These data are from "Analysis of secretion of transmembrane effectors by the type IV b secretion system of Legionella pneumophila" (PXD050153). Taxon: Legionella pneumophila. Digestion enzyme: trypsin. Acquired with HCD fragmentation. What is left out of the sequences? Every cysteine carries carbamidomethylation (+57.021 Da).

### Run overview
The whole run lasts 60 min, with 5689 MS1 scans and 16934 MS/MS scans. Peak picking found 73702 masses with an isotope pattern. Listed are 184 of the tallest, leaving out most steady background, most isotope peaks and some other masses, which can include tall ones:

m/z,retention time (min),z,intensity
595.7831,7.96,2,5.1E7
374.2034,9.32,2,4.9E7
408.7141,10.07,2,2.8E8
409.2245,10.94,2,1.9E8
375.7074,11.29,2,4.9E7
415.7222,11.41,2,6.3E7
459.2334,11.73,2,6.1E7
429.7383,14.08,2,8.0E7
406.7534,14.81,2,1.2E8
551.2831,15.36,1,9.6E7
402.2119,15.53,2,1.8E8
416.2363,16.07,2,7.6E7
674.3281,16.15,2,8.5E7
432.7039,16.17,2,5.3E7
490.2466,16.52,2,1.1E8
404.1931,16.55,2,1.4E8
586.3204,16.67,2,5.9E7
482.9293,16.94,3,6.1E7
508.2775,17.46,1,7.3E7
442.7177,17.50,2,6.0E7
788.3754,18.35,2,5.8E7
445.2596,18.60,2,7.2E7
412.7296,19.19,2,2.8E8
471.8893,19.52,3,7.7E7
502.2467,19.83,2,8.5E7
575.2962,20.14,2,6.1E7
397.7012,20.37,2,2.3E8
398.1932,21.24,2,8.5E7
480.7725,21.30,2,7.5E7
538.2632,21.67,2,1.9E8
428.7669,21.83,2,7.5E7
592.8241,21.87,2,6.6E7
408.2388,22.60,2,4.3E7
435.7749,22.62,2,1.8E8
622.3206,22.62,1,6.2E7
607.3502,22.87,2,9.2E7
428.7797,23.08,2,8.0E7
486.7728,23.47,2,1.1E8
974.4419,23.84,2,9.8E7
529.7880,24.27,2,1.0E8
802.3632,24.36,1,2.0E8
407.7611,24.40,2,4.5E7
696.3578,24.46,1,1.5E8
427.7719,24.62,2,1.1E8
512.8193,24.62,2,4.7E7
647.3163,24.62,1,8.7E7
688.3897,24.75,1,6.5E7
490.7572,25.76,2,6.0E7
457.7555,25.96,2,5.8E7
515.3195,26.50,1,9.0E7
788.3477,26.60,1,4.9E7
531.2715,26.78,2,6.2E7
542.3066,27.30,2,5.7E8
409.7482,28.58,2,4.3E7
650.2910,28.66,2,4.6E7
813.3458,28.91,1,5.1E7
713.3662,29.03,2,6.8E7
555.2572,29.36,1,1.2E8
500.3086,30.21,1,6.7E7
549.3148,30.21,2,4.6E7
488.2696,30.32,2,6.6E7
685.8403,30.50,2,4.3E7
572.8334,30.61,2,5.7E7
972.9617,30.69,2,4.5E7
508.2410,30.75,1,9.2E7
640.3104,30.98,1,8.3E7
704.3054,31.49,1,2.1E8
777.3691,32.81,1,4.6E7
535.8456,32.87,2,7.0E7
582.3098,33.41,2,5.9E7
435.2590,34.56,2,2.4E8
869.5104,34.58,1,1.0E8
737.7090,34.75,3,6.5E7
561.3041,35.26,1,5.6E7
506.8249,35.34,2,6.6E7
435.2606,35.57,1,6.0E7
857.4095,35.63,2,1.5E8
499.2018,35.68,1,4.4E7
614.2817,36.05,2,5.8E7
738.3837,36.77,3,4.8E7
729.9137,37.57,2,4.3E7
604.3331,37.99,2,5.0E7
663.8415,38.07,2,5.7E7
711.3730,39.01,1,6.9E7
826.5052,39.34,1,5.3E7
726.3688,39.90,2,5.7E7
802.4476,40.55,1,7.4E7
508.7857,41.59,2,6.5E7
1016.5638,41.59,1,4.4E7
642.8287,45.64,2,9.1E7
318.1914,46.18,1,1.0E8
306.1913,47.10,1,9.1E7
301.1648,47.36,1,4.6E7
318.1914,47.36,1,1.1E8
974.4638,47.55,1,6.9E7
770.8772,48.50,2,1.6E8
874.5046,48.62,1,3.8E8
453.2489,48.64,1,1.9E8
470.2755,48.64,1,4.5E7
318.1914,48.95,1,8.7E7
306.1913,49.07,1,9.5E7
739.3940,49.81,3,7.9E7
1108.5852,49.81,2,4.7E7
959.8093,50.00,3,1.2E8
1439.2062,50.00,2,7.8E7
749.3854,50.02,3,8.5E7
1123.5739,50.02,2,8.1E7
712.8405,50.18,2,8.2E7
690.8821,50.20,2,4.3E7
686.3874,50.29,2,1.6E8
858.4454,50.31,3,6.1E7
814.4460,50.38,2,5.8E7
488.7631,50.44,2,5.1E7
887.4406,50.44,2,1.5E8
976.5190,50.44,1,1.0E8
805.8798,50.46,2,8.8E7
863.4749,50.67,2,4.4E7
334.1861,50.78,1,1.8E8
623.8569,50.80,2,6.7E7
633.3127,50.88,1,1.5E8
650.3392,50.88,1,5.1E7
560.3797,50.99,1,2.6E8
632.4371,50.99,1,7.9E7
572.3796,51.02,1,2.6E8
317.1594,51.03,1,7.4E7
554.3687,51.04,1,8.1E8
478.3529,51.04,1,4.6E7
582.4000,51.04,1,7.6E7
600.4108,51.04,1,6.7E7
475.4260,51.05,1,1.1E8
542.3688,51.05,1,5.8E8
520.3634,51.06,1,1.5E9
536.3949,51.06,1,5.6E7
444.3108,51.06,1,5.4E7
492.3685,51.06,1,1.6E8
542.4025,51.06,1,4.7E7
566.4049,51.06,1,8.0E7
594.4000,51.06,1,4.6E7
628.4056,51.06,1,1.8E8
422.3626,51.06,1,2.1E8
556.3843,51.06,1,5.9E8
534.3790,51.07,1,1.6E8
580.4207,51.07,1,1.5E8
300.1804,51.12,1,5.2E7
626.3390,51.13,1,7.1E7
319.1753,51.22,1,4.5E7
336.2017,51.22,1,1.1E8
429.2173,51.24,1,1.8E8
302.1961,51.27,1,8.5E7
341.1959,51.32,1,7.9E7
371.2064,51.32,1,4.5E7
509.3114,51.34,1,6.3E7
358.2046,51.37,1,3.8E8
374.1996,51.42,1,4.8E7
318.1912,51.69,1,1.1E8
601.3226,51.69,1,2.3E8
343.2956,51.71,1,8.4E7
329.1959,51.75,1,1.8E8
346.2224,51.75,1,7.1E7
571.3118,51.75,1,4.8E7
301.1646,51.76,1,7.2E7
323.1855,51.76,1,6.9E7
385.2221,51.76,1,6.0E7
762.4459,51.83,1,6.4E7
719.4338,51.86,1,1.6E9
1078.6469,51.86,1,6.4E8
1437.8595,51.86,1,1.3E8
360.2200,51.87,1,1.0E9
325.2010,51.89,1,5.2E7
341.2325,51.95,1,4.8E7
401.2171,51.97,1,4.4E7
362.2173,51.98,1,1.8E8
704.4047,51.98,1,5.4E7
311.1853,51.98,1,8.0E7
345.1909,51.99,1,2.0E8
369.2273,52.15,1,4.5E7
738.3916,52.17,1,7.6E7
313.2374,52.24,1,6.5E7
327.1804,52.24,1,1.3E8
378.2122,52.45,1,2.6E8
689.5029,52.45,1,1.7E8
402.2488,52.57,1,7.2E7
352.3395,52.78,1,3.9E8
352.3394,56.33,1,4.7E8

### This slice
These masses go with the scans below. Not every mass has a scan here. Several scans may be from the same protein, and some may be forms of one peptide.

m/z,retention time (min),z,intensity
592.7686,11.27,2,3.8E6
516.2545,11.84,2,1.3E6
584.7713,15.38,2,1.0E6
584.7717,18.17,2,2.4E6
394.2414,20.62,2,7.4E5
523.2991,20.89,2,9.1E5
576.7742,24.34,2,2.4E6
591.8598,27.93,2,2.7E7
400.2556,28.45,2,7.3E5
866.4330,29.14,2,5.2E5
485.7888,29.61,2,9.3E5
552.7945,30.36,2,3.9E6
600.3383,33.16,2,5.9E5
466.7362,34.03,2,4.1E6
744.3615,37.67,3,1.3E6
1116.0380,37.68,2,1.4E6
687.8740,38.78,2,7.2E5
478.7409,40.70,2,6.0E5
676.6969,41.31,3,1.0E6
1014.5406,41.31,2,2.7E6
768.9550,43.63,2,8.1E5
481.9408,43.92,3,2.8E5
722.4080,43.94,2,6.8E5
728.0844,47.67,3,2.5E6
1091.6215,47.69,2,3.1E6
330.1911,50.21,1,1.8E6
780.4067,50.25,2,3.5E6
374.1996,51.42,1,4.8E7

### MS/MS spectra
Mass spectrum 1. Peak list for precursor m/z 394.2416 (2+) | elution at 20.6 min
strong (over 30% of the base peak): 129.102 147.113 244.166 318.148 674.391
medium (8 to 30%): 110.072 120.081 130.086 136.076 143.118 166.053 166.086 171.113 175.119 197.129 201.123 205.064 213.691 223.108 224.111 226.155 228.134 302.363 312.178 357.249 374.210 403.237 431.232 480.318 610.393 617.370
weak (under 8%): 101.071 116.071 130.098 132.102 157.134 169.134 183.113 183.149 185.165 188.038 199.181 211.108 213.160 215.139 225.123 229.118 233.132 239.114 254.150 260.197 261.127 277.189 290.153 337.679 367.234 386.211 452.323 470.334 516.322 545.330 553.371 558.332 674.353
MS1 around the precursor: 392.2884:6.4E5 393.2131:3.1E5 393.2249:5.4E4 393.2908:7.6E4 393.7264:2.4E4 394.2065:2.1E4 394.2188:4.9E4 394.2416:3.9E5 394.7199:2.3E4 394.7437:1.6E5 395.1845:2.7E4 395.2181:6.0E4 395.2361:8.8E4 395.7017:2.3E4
Peak labels: 147.113 [y1]; 244.166 [y2]; 357.249 [y3]; 470.334 [y4]; 617.370 [y5]; 674.391 [y6]; 171.113 [b2]; 318.148 [b3]; 431.232 [b4]; 129.102 [y1-H2O]; 130.086 [y1-NH3]; 226.155 [y2-H2O]; 452.323 [y4-H2O]; 553.371 [y5-CH4SO]; 610.393 [y6-CH4SO]; 254.150 [b3-CH4SO]; 367.234 [b4-CH4SO]; 480.318 [b5-CH4SO]; 143.118 [a2]; 290.153 [a3]; 403.237 [a4]; 205.064 [GM(+15.99) internal]; 233.132 [M(+15.99)I-CO internal]; 261.127 [M(+15.99)I internal]; 374.210 [M(+15.99)II internal]
Proposed peptide: LGM(+15.99)IIPK
Probability: 0.99
Next best: nothing close
Protein: Acyl-coenzyme A dehydrogenase (JBK99_01050, A0AAN5PXL8)

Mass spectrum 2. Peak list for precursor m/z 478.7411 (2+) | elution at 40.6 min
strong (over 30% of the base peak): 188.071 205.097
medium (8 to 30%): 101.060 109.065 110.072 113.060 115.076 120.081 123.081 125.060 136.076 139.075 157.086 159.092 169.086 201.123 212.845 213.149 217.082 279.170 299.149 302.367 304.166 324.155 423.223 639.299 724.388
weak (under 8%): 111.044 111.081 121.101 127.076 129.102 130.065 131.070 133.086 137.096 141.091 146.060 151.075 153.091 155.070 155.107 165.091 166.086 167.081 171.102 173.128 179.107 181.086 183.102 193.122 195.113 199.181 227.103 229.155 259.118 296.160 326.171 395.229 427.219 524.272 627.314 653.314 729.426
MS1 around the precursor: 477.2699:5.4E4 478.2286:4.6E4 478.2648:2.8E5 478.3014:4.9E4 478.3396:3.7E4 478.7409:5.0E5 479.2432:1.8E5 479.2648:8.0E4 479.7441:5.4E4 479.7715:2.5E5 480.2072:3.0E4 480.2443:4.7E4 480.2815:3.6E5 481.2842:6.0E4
Peak labels: 205.097 [y1]; 304.166 [y2]; 627.314 [y5]; 217.082 [b2]; 427.219 [b4]; 524.272 [b5]; 653.314 [b6]; 159.092 [immonium W]
Proposed peptide: TDLPPEVW
Probability: 0.85
Next best: something else (0.15)
Protein: Acyl-coenzyme A dehydrogenase (JBK99_01050, A0AAN5PXL8)

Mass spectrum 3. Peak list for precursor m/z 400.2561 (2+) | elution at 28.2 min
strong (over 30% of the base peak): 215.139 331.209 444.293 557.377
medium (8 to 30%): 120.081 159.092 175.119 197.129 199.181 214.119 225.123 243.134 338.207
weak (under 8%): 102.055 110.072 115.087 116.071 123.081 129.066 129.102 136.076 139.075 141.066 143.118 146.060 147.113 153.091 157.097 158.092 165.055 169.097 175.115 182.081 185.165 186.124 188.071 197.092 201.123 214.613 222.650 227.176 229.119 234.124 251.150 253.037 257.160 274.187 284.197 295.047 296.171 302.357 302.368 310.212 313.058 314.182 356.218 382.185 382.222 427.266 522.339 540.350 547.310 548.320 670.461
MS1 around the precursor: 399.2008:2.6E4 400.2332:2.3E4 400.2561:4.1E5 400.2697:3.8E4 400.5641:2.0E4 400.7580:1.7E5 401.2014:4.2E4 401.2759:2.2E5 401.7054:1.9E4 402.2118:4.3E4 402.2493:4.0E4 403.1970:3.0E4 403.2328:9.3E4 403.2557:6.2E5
Peak labels: 175.119 [y1]; 274.187 [y2]; 331.209 [y3]; 444.293 [y4]; 222.650 [y4++]; 557.377 [y5]; 670.461 [y6]; 243.134 [b2]; 356.218 [b3]; 158.092 [y1-NH3]; 257.160 [y2-NH3]; 314.182 [y3-NH3]; 427.266 [y4-NH3]; 540.350 [y5-NH3]; 225.123 [b2-H2O]; 338.207 [b3-H2O]; 102.055 [a1]; 215.139 [a2]; 129.102 [GV-CO internal]; 157.097 [GV internal]; 199.181 [LI-CO internal]; 227.176 [LI internal]; 284.197 [IIG internal]
Proposed peptide: ELIIGVR
Probability: 0.45
Next best: ELILGVR (0.45)
Leucine and isoleucine cannot be told apart here.
Protein: Acyl-coenzyme A dehydrogenase (JBK99_01050, A0AAN5PXL8)

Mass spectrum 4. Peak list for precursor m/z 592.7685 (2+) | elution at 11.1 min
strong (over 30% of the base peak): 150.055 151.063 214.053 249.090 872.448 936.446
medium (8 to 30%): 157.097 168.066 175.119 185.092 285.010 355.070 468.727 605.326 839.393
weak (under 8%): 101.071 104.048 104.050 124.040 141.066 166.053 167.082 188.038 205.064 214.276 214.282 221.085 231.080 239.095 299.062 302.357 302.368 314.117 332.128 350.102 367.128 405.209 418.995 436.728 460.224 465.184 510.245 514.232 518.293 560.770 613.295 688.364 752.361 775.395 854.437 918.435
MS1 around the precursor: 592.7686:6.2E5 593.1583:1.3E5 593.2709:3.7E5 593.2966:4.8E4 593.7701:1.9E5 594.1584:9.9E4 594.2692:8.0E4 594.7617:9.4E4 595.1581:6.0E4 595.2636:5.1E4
Peak labels: 175.119 [y1]; 405.209 [y3]; 518.293 [y4]; 605.326 [y5]; 752.361 [y6]; 839.393 [y7]; 936.446 [y8]; 468.727 [y8++]; 249.090 [b2]; 688.364 [y6-CH4SO]; 775.395 [y7-CH4SO]; 872.448 [y8-CH4SO]; 918.435 [y8-H2O]; 436.728 [y8-CH4SO++]; 185.092 [b2-CH4SO]; 231.080 [b2-H2O]; 560.770 [p-CH4SO++]; 314.117 [M(+15.99)PS-H2O internal]; 332.128 [M(+15.99)PS internal]
Proposed peptide: TM(+15.99)PSM(+15.99)SITER
Probability: 0.99
Next best: nothing close
Protein: Acyl-coenzyme A dehydrogenase (JBK99_01050, A0AAN5PXL8)

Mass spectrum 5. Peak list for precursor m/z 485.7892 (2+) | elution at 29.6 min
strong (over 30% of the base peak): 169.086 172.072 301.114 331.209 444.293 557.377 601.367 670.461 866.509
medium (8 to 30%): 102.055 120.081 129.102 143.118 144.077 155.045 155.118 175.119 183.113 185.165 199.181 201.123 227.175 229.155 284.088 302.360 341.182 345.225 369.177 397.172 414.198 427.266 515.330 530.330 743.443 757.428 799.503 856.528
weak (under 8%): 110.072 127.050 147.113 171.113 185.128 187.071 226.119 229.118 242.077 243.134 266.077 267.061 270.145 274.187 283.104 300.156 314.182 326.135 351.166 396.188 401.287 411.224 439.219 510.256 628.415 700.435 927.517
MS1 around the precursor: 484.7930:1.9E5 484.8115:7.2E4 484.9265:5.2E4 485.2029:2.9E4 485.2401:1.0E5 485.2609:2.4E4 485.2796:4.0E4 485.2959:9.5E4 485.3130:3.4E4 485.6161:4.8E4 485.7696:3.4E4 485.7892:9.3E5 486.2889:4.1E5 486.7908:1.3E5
Peak labels: 175.119 [y1]; 274.187 [y2]; 331.209 [y3]; 444.293 [y4]; 557.377 [y5]; 670.461 [y6]; 799.503 [y7]; 856.528 [y8]; 172.072 [b2]; 301.114 [b3]; 414.198 [b4]; 314.182 [y3-NH3]; 427.266 [y4-NH3]; 155.045 [b2-NH3]; 283.104 [b3-H2O]; 284.088 [b3-NH3]; 396.188 [b4-H2O]; 397.172 [b4-NH3]; 510.256 [b5-NH3]; 144.077 [a2]; 143.118 [LG-CO internal]; 171.113 [LG internal]; 187.071 [GE internal]; 199.181 [LI-CO internal]; 227.175 [LI internal]; 243.134 [EL internal]; 300.156 [GEL internal]; 102.055 [immonium E]
Proposed peptide: NGELILGVR
Probability: 0.99
Next best: nothing close
Protein: Acyl-coenzyme A dehydrogenase (JBK99_01050, A0AAN5PXL8)

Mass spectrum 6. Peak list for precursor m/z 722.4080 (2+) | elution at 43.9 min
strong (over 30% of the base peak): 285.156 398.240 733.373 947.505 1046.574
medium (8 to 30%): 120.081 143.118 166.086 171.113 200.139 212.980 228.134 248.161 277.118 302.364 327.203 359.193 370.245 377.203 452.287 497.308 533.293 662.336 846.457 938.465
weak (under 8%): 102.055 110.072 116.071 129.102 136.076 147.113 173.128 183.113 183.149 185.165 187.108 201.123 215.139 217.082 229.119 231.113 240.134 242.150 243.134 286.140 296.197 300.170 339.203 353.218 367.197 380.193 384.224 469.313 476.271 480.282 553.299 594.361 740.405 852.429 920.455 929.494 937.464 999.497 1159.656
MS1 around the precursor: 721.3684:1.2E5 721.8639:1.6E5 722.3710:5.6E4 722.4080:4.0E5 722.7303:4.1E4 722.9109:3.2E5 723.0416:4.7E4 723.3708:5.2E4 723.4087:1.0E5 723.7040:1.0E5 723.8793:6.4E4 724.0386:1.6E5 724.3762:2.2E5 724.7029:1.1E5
Peak labels: 147.113 [y1]; 248.161 [y2]; 377.203 [y3]; 476.271 [y4]; 533.293 [y5]; 662.336 [y6]; 733.373 [y7]; 846.457 [y8]; 947.505 [y9]; 1046.574 [y10]; 1159.656 [y11]; 171.113 [b2]; 285.156 [b3]; 398.240 [b4]; 497.308 [b5]; 129.102 [y1-H2O]; 359.193 [y3-H2O]; 929.494 [y9-H2O]; 480.282 [b5-NH3]; 143.118 [a2]; 370.245 [a4]; 469.313 [a5]; 173.128 [VT-CO internal]; 183.113 [VT-H2O internal]; 200.139 [LN-CO internal]; 201.123 [VT internal]; 215.139 [TI internal]; 228.134 [LN internal]; 229.119 [VE internal]; 286.140 [EGV internal]; 327.203 [NLV internal]; 102.055 [immonium E]
Proposed peptide: GLNLVTIAEGVETK
Probability: 0.99
Next best: nothing close
Protein: EAL domain-containing protein (C3928_07395, A0A2S6EZH7)

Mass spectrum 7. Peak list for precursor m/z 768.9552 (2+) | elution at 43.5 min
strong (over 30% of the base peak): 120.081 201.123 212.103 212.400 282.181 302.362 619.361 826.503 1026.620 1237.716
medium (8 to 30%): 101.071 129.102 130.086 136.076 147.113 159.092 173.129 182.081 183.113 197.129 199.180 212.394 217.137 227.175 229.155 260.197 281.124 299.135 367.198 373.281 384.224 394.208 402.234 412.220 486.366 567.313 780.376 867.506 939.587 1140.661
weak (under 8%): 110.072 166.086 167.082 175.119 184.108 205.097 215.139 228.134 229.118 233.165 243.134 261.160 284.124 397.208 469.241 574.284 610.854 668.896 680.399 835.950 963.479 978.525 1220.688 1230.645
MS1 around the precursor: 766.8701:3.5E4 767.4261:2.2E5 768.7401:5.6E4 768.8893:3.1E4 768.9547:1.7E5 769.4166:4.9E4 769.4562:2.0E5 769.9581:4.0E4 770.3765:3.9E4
Peak labels: 147.113 [y1]; 260.197 [y2]; 373.281 [y3]; 486.366 [y4]; 826.503 [y8]; 939.587 [y9]; 1026.620 [y10]; 1140.661 [y11]; 1237.716 [y12]; 619.361 [y12++]; 668.896 [y13++]; 201.123 [b2]; 129.102 [y1-H2O]; 130.086 [y1-NH3]; 1220.688 [y12-NH3]; 610.854 [y12-NH3++]; 183.113 [b2-H2O]; 282.181 [b3-H2O]; 173.129 [a2]; 184.108 [PN-CO internal]; 197.129 [VP internal]; 199.180 [LL-CO internal]; 212.103 [PN internal]; 215.139 [EL-CO internal]; 227.175 [LL internal]; 243.134 [EL internal]; 281.124 [PNS-H2O internal]; 284.124 [PGE internal]; 299.135 [PNS internal]; 397.208 [PGEL internal]; 412.220 [PNSL internal]; 469.241 [PNSLG internal]
Proposed peptide: ISVPNSLGPGELLLK
Probability: 0.99
Next best: nothing close
Protein: Acyl-coenzyme A dehydrogenase (JBK99_01050, A0AAN5PXL8)

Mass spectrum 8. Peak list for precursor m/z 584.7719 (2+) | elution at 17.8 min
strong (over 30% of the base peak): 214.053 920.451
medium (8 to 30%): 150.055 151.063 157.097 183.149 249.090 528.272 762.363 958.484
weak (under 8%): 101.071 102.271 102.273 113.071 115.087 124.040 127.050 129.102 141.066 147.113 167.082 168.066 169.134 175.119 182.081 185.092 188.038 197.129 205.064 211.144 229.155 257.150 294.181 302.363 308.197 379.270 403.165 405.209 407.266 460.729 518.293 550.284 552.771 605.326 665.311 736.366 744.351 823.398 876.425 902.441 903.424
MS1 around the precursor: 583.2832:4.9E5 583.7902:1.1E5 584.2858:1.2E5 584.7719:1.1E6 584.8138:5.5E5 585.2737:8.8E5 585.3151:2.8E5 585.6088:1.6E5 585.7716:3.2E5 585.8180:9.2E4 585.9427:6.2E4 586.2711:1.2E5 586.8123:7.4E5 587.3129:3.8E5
Compared with scan 4, this peptide measures about 15.99 Da lighter. The peaks in common include that scan's b2, y1, y3, y4 and y5. Moved by the same mass, divided by the ion's charge: scan 4's y6 to 736.366, y7 to 823.398, y8 to 920.451, y8++ to 460.729.
Peak labels: 175.119 [y1]; 405.209 [y3]; 518.293 [y4]; 605.326 [y5]; 736.366 [y6]; 823.398 [y7]; 920.451 [y8]; 460.729 [y8++]; 249.090 [b2]; 902.441 [y8-H2O]; 903.424 [y8-NH3]; 185.092 [b2-CH4SO]; 552.771 [p-CH4SO++]; 403.165 [PSMS internal]
Proposed peptide: TM(+15.99)PSMSITER
Probability: 0.99
Next best: nothing close
Protein: Acyl-coenzyme A dehydrogenase (JBK99_01050, A0AAN5PXL8)

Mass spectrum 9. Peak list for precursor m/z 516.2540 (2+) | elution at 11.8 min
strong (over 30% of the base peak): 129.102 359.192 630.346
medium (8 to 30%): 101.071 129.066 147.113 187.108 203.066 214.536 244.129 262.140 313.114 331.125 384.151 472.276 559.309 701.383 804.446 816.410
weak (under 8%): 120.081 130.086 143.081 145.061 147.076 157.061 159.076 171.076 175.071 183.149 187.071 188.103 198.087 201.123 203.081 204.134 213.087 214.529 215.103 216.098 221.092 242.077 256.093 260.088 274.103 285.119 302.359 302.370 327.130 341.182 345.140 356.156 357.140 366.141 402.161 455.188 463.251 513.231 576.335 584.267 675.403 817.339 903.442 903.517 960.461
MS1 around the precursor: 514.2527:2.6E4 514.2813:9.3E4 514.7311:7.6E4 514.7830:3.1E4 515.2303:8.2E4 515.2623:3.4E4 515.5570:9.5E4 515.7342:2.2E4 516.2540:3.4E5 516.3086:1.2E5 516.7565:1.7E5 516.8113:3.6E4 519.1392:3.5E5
Peak labels: 147.113 [y1]; 262.140 [y2]; 359.192 [y3]; 472.276 [y4]; 559.309 [y5]; 630.346 [y6]; 701.383 [y7]; 816.410 [y8]; 903.442 [y9]; 960.461 [y10]; 129.066 [b2]; 216.098 [b3]; 331.125 [b4]; 402.161 [b5]; 129.102 [y1-H2O]; 130.086 [y1-NH3]; 244.129 [y2-H2O]; 341.182 [y3-H2O]; 198.087 [b3-H2O]; 313.114 [b4-H2O]; 384.151 [b5-H2O]; 455.188 [b6-H2O]; 101.071 [a2]; 188.103 [a3]; 143.081 [AA internal]; 145.061 [GS internal]; 159.076 [AS internal]; 175.071 [SD-CO internal]; 187.071 [DA internal]; 201.123 [SI internal]; 203.066 [SD internal]; 213.087 [PD internal]; 242.077 [GSD-H2O internal]; 256.093 [SDA-H2O internal]; 260.088 [GSD internal]; 274.103 [SDA internal]; 345.140 [SDAA internal]
Proposed peptide: AGSDAASIPDK
Probability: 0.99
Next best: nothing close
Protein: Acyl-coenzyme A dehydrogenase (JBK99_01050, A0AAN5PXL8)

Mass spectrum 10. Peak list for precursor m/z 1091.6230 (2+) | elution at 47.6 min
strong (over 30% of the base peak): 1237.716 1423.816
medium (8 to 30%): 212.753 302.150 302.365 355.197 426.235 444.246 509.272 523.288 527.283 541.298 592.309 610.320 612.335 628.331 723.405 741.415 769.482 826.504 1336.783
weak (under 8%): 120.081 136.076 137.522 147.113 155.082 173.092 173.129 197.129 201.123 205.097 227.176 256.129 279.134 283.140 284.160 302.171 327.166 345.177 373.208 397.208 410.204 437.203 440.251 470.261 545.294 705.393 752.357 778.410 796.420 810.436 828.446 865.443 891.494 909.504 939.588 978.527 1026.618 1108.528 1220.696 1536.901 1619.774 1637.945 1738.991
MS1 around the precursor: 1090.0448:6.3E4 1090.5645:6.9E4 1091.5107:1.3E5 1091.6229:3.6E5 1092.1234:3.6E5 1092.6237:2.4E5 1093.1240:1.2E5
Against scan 7, the neutral mass is about 645.34 Da heavier. Shared peaks include scan 7's y1, y8, y9, y10 and y12.
Peak labels: 147.113 [y1]; 769.482 [y7]; 826.504 [y8]; 939.588 [y9]; 1026.618 [y10]; 1237.716 [y12]; 1336.783 [y13]; 1423.816 [y14]; 1536.901 [y15]; 1637.945 [y16]; 1738.991 [y17]; 201.123 [b2]; 302.171 [b3]; 373.208 [b4]; 444.246 [b5]; 545.294 [b6]; 1220.696 [y12-NH3]; 284.160 [b3-H2O]; 355.197 [b4-H2O]; 426.235 [b5-H2O]; 527.283 [b6-H2O]; 628.331 [b7-H2O]; 741.415 [b8-H2O]; 828.446 [b9-H2O]; 173.129 [a2]; 155.082 [GP internal]; 173.092 [TA internal]; 197.129 [VP internal]; 227.176 [LL internal]; 345.177 [TAAT internal]; 397.208 [PGEL internal]
Proposed peptide: SITAATTISVPNSLGPGELLLK
Probability: 0.99
Next best: nothing close
Protein: Acyl-coenzyme A dehydrogenase (JBK99_01050, A0AAN5PXL8)

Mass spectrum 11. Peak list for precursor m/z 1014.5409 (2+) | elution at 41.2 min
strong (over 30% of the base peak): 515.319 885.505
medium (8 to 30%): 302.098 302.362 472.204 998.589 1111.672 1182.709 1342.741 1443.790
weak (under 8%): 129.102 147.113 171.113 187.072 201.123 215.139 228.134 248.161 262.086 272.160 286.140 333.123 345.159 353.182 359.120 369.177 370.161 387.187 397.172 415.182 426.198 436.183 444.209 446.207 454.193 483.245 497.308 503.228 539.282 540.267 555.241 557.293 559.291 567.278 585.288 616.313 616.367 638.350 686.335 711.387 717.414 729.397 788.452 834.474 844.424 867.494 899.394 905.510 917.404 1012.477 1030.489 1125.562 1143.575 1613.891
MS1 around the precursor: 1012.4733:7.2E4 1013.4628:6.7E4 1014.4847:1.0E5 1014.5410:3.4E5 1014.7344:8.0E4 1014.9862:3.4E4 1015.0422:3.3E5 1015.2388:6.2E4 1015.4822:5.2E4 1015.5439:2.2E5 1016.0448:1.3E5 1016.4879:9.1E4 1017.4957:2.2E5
Peak labels: 147.113 [y1]; 248.161 [y2]; 515.319 [y5]; 616.367 [y6]; 717.414 [y7]; 788.452 [y8]; 885.505 [y9]; 998.589 [y10]; 1111.672 [y11]; 1182.709 [y12]; 1342.741 [y13]; 1443.790 [y14]; 1613.891 [y16]; 187.072 [b2]; 302.098 [b3]; 415.182 [b4]; 472.204 [b5]; 585.288 [b6]; 686.335 [b7]; 917.404 [b9]; 1030.489 [b10]; 1143.575 [b11]; 129.102 [y1-H2O]; 497.308 [y5-H2O]; 867.494 [y9-H2O]; 397.172 [b4-H2O]; 454.193 [b5-H2O]; 567.278 [b6-H2O]; 899.394 [b9-H2O]; 1012.477 [b10-H2O]; 1125.562 [b11-H2O]; 387.187 [a4]; 444.209 [a5]; 557.293 [a6]; 171.113 [IG internal]; 215.139 [IT internal]; 262.086 [TC internal]; 272.160 [GIT internal]; 286.140 [DIG internal]; 333.123 [TCA internal]; 345.159 [CAL internal]; 446.207 [ITCA internal]
Proposed peptide: GEDIGITCALIPATTPGITK
Probability: 0.99
Next best: nothing close
Protein: Acyl-coenzyme A dehydrogenase (JBK99_01050, A0AAN5PXL8)

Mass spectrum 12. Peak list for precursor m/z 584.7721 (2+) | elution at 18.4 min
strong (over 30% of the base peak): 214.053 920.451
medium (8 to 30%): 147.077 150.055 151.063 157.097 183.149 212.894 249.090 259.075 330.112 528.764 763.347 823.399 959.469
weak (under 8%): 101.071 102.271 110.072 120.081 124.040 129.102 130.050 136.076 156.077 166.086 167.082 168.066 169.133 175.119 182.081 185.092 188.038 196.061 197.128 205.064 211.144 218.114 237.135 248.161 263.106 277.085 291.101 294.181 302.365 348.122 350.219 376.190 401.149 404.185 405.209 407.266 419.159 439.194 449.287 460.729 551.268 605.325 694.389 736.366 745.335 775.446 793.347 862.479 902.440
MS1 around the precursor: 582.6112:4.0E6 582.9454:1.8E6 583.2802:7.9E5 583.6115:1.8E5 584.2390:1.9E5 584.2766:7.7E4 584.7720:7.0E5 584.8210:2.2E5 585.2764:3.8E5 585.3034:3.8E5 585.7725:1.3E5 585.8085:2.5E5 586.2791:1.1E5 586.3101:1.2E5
The same precursor as scan 8. Shared peaks include that scan's b2, y1, y3, y5, y6, y7, y8 and y8++.
Peak labels: 175.119 [y1]; 405.209 [y3]; 605.325 [y5]; 736.366 [y6]; 823.399 [y7]; 920.451 [y8]; 460.729 [y8++]; 249.090 [b2]; 902.440 [y8-H2O]; 185.092 [b2-CH4SO]
Proposed peptide: TM(+15.99)PSMSITER
Probability: 0.99
Next best: nothing close
Protein: Acyl-coenzyme A dehydrogenase (JBK99_01050, A0AAN5PXL8)

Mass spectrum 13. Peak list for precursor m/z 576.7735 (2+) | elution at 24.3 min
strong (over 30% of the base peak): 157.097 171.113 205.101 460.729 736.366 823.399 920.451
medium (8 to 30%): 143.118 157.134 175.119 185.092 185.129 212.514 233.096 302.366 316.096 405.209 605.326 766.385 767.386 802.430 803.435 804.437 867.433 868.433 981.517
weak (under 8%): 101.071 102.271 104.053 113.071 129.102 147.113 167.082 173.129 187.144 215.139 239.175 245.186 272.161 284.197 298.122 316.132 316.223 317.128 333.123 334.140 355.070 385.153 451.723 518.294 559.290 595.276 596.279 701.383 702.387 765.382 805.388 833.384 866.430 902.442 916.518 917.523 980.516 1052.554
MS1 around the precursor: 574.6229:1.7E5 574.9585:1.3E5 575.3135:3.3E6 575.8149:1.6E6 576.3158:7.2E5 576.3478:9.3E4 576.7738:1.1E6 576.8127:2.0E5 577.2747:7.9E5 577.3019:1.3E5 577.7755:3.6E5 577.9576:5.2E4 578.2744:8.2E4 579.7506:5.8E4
Against scan 8, this peptide measures about 16.00 Da lighter. Shared peaks include scan 8's y1, y3, y4, y5, y6, y7, y8 and y8++. Shifted by that mass: scan 8's b2 to 233.096.
Peak labels: 175.119 [y1]; 405.209 [y3]; 518.294 [y4]; 605.326 [y5]; 736.366 [y6]; 823.399 [y7]; 920.451 [y8]; 460.729 [y8++]; 233.096 [b2]; 805.388 [y7-H2O]; 902.442 [y8-H2O]; 451.723 [y8-H2O++]; 205.101 [a2]; 157.097 [PS-CO internal]; 167.082 [PS-H2O internal]; 185.092 [PS internal]; 187.144 [IT-CO internal]; 215.139 [IT internal]; 298.122 [MPS-H2O internal]; 316.132 [MPS internal]; 104.053 [immonium M]
Proposed peptide: TMPSMSITER
Probability: 0.99
Next best: nothing close
Protein: Acyl-coenzyme A dehydrogenase (JBK99_01050, A0AAN5PXL8)
Probably co-isolated: VALTGLTM(+15.99)AEK/2 at m/z 575.31, with 147.113 [y1]; 171.113 [b2]; 284.197 [b3]; 595.276 [y5]; 765.382 [y7]; 803.435 [b8]; 866.430 [y8]

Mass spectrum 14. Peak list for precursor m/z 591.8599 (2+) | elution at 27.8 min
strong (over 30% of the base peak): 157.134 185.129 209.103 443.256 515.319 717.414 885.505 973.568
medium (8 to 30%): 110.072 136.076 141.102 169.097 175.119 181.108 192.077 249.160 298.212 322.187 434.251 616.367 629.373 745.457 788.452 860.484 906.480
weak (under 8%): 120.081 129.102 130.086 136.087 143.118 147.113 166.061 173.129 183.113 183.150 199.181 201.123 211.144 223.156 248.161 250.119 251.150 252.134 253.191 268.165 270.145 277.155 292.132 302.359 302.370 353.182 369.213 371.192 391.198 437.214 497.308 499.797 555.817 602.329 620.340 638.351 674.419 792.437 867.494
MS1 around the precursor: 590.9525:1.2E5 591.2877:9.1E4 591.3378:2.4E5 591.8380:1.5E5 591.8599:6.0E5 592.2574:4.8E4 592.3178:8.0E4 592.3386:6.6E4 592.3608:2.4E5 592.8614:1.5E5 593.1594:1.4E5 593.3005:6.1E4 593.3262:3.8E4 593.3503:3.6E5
Against scan 11, this peptide measures about 845.36 Da lighter. Recurring here: that scan's y1, y2, y5, y6, y7, y8 and y9. Shifted by that mass: scan 11's b10 to 185.129 (b2 here), b11 to 298.212 (b3 here).
Peak labels: 147.113 [y1]; 248.161 [y2]; 515.319 [y5]; 616.367 [y6]; 717.414 [y7]; 788.452 [y8]; 885.505 [y9]; 443.256 [y9++]; 499.797 [y10++]; 185.129 [b2]; 298.212 [b3]; 129.102 [y1-H2O]; 130.086 [y1-NH3]; 497.308 [y5-H2O]; 867.494 [y9-H2O]; 434.251 [y9-H2O++]; 157.134 [a2]; 141.102 [PA-CO internal]; 169.097 [PA internal]; 183.150 [IP-CO internal]; 211.144 [IP internal]; 252.134 [PAT-H2O internal]; 268.165 [PGI internal]; 270.145 [PAT internal]; 369.213 [TPGI internal]; 371.192 [PATT internal]
Proposed peptide: ALIPATTPGITK
Probability: 0.99
Next best: nothing close
Protein: Acyl-coenzyme A dehydrogenase (JBK99_01050, A0AAN5PXL8)

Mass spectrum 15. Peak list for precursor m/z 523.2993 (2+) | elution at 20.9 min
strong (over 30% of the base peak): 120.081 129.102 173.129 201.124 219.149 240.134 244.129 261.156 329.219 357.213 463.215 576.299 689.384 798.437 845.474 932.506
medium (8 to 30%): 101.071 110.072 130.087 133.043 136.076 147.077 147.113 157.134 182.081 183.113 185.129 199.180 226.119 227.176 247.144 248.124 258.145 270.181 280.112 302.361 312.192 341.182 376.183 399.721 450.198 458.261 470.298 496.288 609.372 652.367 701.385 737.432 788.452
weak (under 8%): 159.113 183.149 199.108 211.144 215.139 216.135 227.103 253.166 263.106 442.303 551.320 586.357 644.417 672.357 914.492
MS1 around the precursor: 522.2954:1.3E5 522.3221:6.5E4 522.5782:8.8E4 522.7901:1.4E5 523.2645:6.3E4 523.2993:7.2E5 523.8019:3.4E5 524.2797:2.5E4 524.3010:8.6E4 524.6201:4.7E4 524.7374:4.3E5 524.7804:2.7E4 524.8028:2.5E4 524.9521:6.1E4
Peak labels: 147.113 [y1]; 261.156 [y2]; 376.183 [y3]; 463.215 [y4]; 576.299 [y5]; 689.384 [y6]; 788.452 [y7]; 845.474 [y8]; 932.506 [y9]; 201.124 [b2]; 258.145 [b3]; 357.213 [b4]; 470.298 [b5]; 129.102 [y1-H2O]; 130.087 [y1-NH3]; 244.129 [y2-NH3]; 672.357 [y6-NH3]; 914.492 [y9-H2O]; 183.113 [b2-H2O]; 240.134 [b3-H2O]; 173.129 [a2]; 329.219 [a4]; 442.303 [a5]; 199.180 [II-CO internal]; 227.176 [II internal]; 270.181 [GVI internal]
Proposed peptide: ISGVIISDNK
Probability: 0.99
Next best: nothing close
Protein: EAL domain-containing protein (C3928_07395, A0A2S6EZH7)

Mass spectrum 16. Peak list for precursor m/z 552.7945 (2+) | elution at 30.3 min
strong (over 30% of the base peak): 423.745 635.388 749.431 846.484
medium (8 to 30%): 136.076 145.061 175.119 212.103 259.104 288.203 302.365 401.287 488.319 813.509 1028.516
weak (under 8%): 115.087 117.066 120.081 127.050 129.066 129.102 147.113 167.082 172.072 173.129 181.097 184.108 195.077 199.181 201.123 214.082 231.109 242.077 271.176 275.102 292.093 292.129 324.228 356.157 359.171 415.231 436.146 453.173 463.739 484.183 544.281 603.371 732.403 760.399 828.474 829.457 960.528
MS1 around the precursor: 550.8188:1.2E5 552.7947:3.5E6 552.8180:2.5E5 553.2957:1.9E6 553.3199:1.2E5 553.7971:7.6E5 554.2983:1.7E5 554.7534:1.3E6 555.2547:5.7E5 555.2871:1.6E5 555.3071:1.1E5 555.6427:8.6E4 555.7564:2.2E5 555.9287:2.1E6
Peak labels: 175.119 [y1]; 288.203 [y2]; 401.287 [y3]; 488.319 [y4]; 635.388 [y5]; 749.431 [y6]; 846.484 [y7]; 423.745 [y7++]; 960.528 [y8]; 145.061 [b2]; 259.104 [b3]; 356.157 [b4]; 271.176 [y2-NH3]; 732.403 [y6-NH3]; 828.474 [y7-H2O]; 829.457 [y7-NH3]; 415.231 [y7-NH3++]; 127.050 [b2-H2O]; 242.077 [b3-NH3]; 453.173 [b5-NH3]; 117.066 [a2]; 231.109 [a3]; 544.281 [p-NH3++]; 172.072 [GN internal]; 173.129 [SL-CO internal]; 184.108 [NP-CO internal]; 201.123 [SL internal]; 212.103 [NP internal]; 359.171 [PNF internal]; 120.081 [immonium F]
Proposed peptide: SGNPNFSLLR
Probability: 0.99
Next best: nothing close
Protein: Acyl-coenzyme A dehydrogenase (JBK99_01050, A0AAN5PXL8)

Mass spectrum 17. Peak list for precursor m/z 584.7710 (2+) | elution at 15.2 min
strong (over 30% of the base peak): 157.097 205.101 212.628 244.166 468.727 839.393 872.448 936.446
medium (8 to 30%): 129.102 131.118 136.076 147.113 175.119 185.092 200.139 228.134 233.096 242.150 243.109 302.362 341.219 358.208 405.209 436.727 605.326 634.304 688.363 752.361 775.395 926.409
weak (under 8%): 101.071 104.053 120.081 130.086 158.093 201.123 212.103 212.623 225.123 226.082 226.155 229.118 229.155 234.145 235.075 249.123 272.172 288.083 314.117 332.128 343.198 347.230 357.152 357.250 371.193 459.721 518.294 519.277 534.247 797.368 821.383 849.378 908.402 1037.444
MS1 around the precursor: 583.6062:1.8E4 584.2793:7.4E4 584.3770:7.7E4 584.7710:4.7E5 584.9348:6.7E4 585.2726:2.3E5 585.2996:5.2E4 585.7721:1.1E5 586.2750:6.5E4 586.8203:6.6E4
Same precursor as scan 8, but 3 min earlier. A modification may sit on another residue here, which would move the fragments between the two sites. The peaks in common include scan 8's y1, y3, y4 and y5.
Peak labels: 175.119 [y1]; 405.209 [y3]; 518.294 [y4]; 605.326 [y5]; 752.361 [y6]; 839.393 [y7]; 936.446 [y8]; 468.727 [y8++]; 534.247 [y9++]; 233.096 [b2]; 158.093 [y1-NH3]; 688.363 [y6-CH4SO]; 775.395 [y7-CH4SO]; 821.383 [y7-H2O]; 872.448 [y8-CH4SO]; 436.727 [y8-CH4SO++]; 459.721 [y8-H2O++]; 205.101 [a2]; 314.117 [PSM(+15.99)-H2O internal]; 332.128 [PSM(+15.99) internal]; 104.053 [immonium M]
Proposed peptide: TMPSM(+15.99)SITER
Probability: 0.99
Next best: nothing close
Protein: Acyl-coenzyme A dehydrogenase (JBK99_01050, A0AAN5PXL8)

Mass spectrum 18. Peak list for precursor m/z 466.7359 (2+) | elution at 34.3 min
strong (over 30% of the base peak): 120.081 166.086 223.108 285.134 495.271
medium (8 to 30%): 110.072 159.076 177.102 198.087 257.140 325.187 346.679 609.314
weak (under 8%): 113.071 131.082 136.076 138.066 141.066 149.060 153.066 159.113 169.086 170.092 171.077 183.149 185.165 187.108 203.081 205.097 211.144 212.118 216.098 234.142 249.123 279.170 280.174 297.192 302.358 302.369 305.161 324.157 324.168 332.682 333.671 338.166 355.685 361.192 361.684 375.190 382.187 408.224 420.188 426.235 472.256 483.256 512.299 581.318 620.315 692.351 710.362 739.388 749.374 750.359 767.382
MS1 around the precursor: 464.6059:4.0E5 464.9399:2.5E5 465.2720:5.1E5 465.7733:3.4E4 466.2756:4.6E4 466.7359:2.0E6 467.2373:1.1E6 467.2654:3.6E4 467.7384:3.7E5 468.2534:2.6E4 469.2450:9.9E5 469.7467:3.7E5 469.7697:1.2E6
Peak labels: 166.086 [y1]; 223.108 [y2]; 324.157 [y3]; 285.134 [b2]; 382.187 [b3]; 495.271 [b4]; 609.314 [b5]; 305.161 [b5++]; 710.362 [b6]; 355.685 [b6++]; 767.382 [b7]; 205.097 [y2-H2O]; 420.188 [y4-H2O]; 692.351 [b6-H2O]; 346.679 [b6-H2O++]; 749.374 [b7-H2O]; 750.359 [b7-NH3]; 375.190 [b7-H2O++]; 257.140 [a2]; 581.318 [a5]; 739.388 [a7]; 131.082 [TG-CO internal]; 141.066 [TG-H2O internal]; 159.076 [TG internal]; 183.149 [PL-CO internal]; 198.087 [NT-H2O internal]; 211.144 [PL internal]; 216.098 [NT internal]; 325.187 [PLN internal]; 426.235 [PLNT internal]; 472.256 [FPLN internal]; 483.256 [PLNTG internal]; 110.072 [immonium H]; 120.081 [immonium F]
Proposed peptide: HFPLNTGF
Probability: 0.99
Next best: nothing close
Protein: Acyl-coenzyme A dehydrogenase (JBK99_01050, A0AAN5PXL8)

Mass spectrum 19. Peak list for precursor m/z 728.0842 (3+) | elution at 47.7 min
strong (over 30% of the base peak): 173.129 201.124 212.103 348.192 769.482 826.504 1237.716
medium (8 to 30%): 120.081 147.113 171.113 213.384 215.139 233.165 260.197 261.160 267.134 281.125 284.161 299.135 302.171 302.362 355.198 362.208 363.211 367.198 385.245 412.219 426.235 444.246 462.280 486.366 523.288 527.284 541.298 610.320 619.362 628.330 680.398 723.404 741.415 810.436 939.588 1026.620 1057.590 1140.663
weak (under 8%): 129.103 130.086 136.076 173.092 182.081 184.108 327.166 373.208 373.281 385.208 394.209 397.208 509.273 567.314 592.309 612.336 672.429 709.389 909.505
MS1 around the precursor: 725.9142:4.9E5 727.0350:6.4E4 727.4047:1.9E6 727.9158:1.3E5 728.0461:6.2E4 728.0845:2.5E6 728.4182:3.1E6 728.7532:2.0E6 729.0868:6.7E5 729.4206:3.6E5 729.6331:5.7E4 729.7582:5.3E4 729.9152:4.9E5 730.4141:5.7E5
The same neutral mass as scan 10, in a different charge state and at about the same time. Shared peaks include scan 10's b4, b5, y1, y7, y8, y9, y10 and y12.
Peak labels: 147.113 [y1]; 260.197 [y2]; 373.281 [y3]; 486.366 [y4]; 672.429 [y6]; 769.482 [y7]; 385.245 [y7++]; 826.504 [y8]; 939.588 [y9]; 1026.620 [y10]; 1140.663 [y11]; 1237.716 [y12]; 619.362 [y12++]; 201.124 [b2]; 302.171 [b3]; 373.208 [b4]; 444.246 [b5]; 129.103 [y1-H2O]; 130.086 [y1-NH3]; 284.161 [b3-H2O]; 355.198 [b4-H2O]; 426.235 [b5-H2O]; 527.284 [b6-H2O]; 628.330 [b7-H2O]; 741.415 [b8-H2O]; 173.129 [a2]; 171.113 [LG internal]; 173.092 [TA internal]; 184.108 [PN-CO internal]; 212.103 [PN internal]; 215.139 [IT internal]; 281.125 [PNS-H2O internal]; 299.135 [PNS internal]; 397.208 [PGEL internal]; 412.219 [PNSL internal]
Proposed peptide: SITAATTISVPNSLGPGELLLK
Probability: 0.99
Next best: nothing close
Protein: Acyl-coenzyme A dehydrogenase (JBK99_01050, A0AAN5PXL8)

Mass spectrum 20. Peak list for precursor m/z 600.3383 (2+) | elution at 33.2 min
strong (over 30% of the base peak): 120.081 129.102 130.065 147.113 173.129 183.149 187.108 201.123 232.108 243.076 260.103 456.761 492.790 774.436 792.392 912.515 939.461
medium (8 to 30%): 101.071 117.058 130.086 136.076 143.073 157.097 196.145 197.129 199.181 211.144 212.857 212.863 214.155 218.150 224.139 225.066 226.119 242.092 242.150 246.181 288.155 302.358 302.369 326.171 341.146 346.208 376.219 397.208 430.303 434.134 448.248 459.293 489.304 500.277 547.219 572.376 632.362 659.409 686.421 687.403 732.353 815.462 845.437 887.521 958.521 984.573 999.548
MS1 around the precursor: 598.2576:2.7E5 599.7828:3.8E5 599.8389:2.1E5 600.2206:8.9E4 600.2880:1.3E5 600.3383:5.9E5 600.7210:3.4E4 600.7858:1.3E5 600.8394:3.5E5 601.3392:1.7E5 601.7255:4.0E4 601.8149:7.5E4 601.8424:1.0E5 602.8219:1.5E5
Peak labels: 147.113 [y1]; 732.353 [y7]; 845.437 [y8]; 958.521 [y9]; 242.150 [b2]; 129.102 [y1-H2O]; 130.086 [y1-NH3]; 187.108 [y2-NH3]; 224.139 [b2-H2O]; 101.071 [a1]; 214.155 [a2]
Proposed peptide: QLIIDDLANGK
Probability: 0.70
Next best: something else (0.30)
Protein: Glutamine--tRNA ligase (glnS, A0AAN5SZL2), if the peptide is right

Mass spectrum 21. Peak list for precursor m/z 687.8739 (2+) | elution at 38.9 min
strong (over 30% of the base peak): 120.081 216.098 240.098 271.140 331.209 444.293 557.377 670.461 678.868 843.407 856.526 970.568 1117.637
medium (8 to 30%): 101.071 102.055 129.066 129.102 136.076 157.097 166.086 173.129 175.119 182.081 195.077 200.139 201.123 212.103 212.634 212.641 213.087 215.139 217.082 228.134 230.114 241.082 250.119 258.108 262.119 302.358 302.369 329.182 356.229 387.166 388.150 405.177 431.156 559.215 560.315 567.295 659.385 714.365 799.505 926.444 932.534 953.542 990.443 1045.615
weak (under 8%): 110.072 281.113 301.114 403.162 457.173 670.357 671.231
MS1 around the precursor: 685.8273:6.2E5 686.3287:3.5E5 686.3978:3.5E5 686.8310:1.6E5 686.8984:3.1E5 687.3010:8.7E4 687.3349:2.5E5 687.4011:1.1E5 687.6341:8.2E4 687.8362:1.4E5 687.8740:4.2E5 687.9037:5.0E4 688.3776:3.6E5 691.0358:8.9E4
Against scan 5, this peptide measures about 404.17 Da heavier. Recurring here: that scan's y1, y3, y4, y5, y6, y7 and y8.
Peak labels: 175.119 [y1]; 331.209 [y3]; 444.293 [y4]; 557.377 [y5]; 670.461 [y6]; 799.505 [y7]; 856.526 [y8]; 970.568 [y9]; 1117.637 [y10]; 258.108 [b2]; 405.177 [b3]; 953.542 [y9-NH3]; 240.098 [b2-H2O]; 241.082 [b2-NH3]; 387.166 [b3-H2O]; 388.150 [b3-NH3]; 559.215 [b5-NH3]; 101.071 [a1]; 230.114 [a2]; 678.868 [p-H2O++]; 129.102 [GV-CO internal]; 157.097 [GV internal]; 262.119 [FN internal]; 301.114 [NGE internal]; 102.055 [immonium E]; 120.081 [immonium F]
Proposed peptide: QEFNGELILGVR
Probability: 0.99
Next best: nothing close
Protein: Acyl-coenzyme A dehydrogenase (JBK99_01050, A0AAN5PXL8)

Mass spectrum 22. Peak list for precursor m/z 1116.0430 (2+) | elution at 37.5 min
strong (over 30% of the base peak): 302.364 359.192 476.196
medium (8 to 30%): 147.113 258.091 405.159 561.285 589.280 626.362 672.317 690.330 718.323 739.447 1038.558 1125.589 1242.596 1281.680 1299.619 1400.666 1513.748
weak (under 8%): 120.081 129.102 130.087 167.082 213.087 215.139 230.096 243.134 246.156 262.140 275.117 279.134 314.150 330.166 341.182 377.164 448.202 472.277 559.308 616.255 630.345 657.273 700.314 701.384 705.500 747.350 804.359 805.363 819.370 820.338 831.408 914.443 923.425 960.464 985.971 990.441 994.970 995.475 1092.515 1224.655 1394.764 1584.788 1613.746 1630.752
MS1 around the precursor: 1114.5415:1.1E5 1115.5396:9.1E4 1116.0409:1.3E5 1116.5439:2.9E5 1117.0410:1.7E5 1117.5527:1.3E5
Compared with scan 9, this peptide measures about 1199.58 Da heavier. The peaks in common include that scan's y1, y2, y3, y4, y5, y6, y7 and y10.
Peak labels: 147.113 [y1]; 262.140 [y2]; 359.192 [y3]; 472.277 [y4]; 559.308 [y5]; 630.345 [y6]; 701.384 [y7]; 960.464 [y10]; 1242.596 [y13]; 1299.619 [y14]; 1400.666 [y15]; 1513.748 [y16]; 1584.788 [y17]; 994.970 [y20++]; 243.134 [b2]; 718.323 [b6]; 831.408 [b7]; 129.102 [y1-H2O]; 130.087 [y1-NH3]; 341.182 [y3-H2O]; 985.971 [y20-H2O++]; 700.314 [b6-H2O]; 914.443 [b8-H2O]; 215.139 [a2]; 690.330 [a6]; 213.087 [PD internal]; 230.096 [PC-CO internal]; 258.091 [PC internal]; 405.159 [PCF internal]; 476.196 [PCFA internal]; 589.280 [PCFAL internal]; 120.081 [immonium F]; 995.475 [y20++ M+1]
Proposed peptide: EIPCFALTGPNAGSDAASIPDK
Probability: 0.99
Next best: nothing close
Protein: Acyl-coenzyme A dehydrogenase (JBK99_01050, A0AAN5PXL8)

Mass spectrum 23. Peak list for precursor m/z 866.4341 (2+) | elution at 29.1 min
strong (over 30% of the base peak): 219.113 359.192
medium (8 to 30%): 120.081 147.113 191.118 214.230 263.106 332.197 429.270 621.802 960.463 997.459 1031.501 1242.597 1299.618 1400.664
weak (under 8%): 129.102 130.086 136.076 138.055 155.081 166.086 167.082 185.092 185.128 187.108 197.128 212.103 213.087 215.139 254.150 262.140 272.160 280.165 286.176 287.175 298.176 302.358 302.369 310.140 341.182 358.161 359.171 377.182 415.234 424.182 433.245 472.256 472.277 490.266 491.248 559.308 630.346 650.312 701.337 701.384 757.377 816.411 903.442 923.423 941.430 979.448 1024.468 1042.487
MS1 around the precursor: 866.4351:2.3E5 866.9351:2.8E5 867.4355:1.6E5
Relative to scan 22, this peptide measures about 499.22 Da lighter. Recurring here: that scan's y4, y5, y6, y7, y10, y13, y14 and y15. Shifted by that mass: scan 22's b7 to 332.197 (b3 here).
Peak labels: 147.113 [y1]; 262.140 [y2]; 359.192 [y3]; 472.277 [y4]; 559.308 [y5]; 630.346 [y6]; 701.384 [y7]; 816.411 [y8]; 903.442 [y9]; 960.463 [y10]; 1031.501 [y11]; 1242.597 [y13]; 621.802 [y13++]; 1299.618 [y14]; 650.312 [y14++]; 1400.664 [y15]; 757.377 [y16++]; 219.113 [b2]; 332.197 [b3]; 433.245 [b4]; 490.266 [b5]; 129.102 [y1-H2O]; 130.086 [y1-NH3]; 341.182 [y3-H2O]; 415.234 [b4-H2O]; 472.256 [b5-H2O]; 191.118 [a2]; 155.081 [GP internal]; 185.092 [PD-CO internal]; 185.128 [AL internal]; 197.128 [LT-H2O internal]; 212.103 [PN internal]; 213.087 [PD internal]; 215.139 [LT internal]; 254.150 [LTG-H2O internal]; 272.160 [LTG internal]; 280.165 [SIP-H2O internal]; 286.176 [ALT internal]; 298.176 [SIP internal]; 120.081 [immonium F]
Proposed peptide: FALTGPNAGSDAASIPDK
Probability: 0.99
Next best: nothing close
Protein: Acyl-coenzyme A dehydrogenase (JBK99_01050, A0AAN5PXL8)

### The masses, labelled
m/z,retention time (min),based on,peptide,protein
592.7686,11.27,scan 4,TM(+15.99)PSM(+15.99)SITER,Acyl-coenzyme A dehydrogenase (A0AAN5PXL8)
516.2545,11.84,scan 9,AGSDAASIPDK,Acyl-coenzyme A dehydrogenase (A0AAN5PXL8)
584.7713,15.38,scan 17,TMPSM(+15.99)SITER,Acyl-coenzyme A dehydrogenase (A0AAN5PXL8)
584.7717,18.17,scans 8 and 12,TM(+15.99)PSMSITER,Acyl-coenzyme A dehydrogenase (A0AAN5PXL8)
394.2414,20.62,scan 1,LGM(+15.99)IIPK,Acyl-coenzyme A dehydrogenase (A0AAN5PXL8)
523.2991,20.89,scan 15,ISGVIISDNK,EAL domain-containing protein (A0A2S6EZH7)
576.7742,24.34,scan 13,TMPSMSITER,Acyl-coenzyme A dehydrogenase (A0AAN5PXL8)
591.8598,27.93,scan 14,ALIPATTPGITK,Acyl-coenzyme A dehydrogenase (A0AAN5PXL8)
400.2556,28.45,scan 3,ELIIGVR (I or L uncertain),Acyl-coenzyme A dehydrogenase (A0AAN5PXL8)
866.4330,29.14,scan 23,FALTGPNAGSDAASIPDK,Acyl-coenzyme A dehydrogenase (A0AAN5PXL8)
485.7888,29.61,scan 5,NGELILGVR,Acyl-coenzyme A dehydrogenase (A0AAN5PXL8)
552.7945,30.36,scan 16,SGNPNFSLLR,Acyl-coenzyme A dehydrogenase (A0AAN5PXL8)
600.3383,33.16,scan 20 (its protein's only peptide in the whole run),QLIIDDLANGK (uncertain),"glnS, if the peptide is right (rests on one peptide)"
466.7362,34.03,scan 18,HFPLNTGF,Acyl-coenzyme A dehydrogenase (A0AAN5PXL8)
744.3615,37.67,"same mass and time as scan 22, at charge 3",EIPCFALTGPNAGSDAASIPDK,Acyl-coenzyme A dehydrogenase (A0AAN5PXL8)
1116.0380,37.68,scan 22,EIPCFALTGPNAGSDAASIPDK,Acyl-coenzyme A dehydrogenase (A0AAN5PXL8)
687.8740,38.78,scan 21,QEFNGELILGVR,Acyl-coenzyme A dehydrogenase (A0AAN5PXL8)
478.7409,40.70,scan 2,TDLPPEVW,Acyl-coenzyme A dehydrogenase (A0AAN5PXL8)
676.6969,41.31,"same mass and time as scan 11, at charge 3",GEDIGITCALIPATTPGITK,Acyl-coenzyme A dehydrogenase (A0AAN5PXL8)
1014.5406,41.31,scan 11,GEDIGITCALIPATTPGITK,Acyl-coenzyme A dehydrogenase (A0AAN5PXL8)
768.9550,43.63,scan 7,ISVPNSLGPGELLLK,Acyl-coenzyme A dehydrogenase (A0AAN5PXL8)
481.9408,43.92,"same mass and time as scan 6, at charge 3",GLNLVTIAEGVETK,EAL domain-containing protein (A0A2S6EZH7)
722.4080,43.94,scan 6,GLNLVTIAEGVETK,EAL domain-containing protein (A0A2S6EZH7)
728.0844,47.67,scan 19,SITAATTISVPNSLGPGELLLK,Acyl-coenzyme A dehydrogenase (A0AAN5PXL8)
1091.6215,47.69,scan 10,SITAATTISVPNSLGPGELLLK,Acyl-coenzyme A dehydrogenase (A0AAN5PXL8)
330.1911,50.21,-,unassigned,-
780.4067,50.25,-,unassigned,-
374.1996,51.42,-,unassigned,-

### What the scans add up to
- Scans 1, 2, 3, 4, 5, 7, 8, 9, 10, 11, 12, 13, 14, 16, 17, 18, 19, 21, 22 and 23: 15 peptides of Acyl-coenzyme A dehydrogenase (JBK99_01050, A0AAN5PXL8). These scans cover residues 83-92, 108-117, 153-160, 169-175, 198-219, 238-259, 265-276, 309-328 and 332-339 of its 828 residues.
- Scans 6 and 15: 2 peptides of EAL domain-containing protein (C3928_07395, A0A2S6EZH7). These scans cover residues 100-109 and 483-496 of its 533 residues.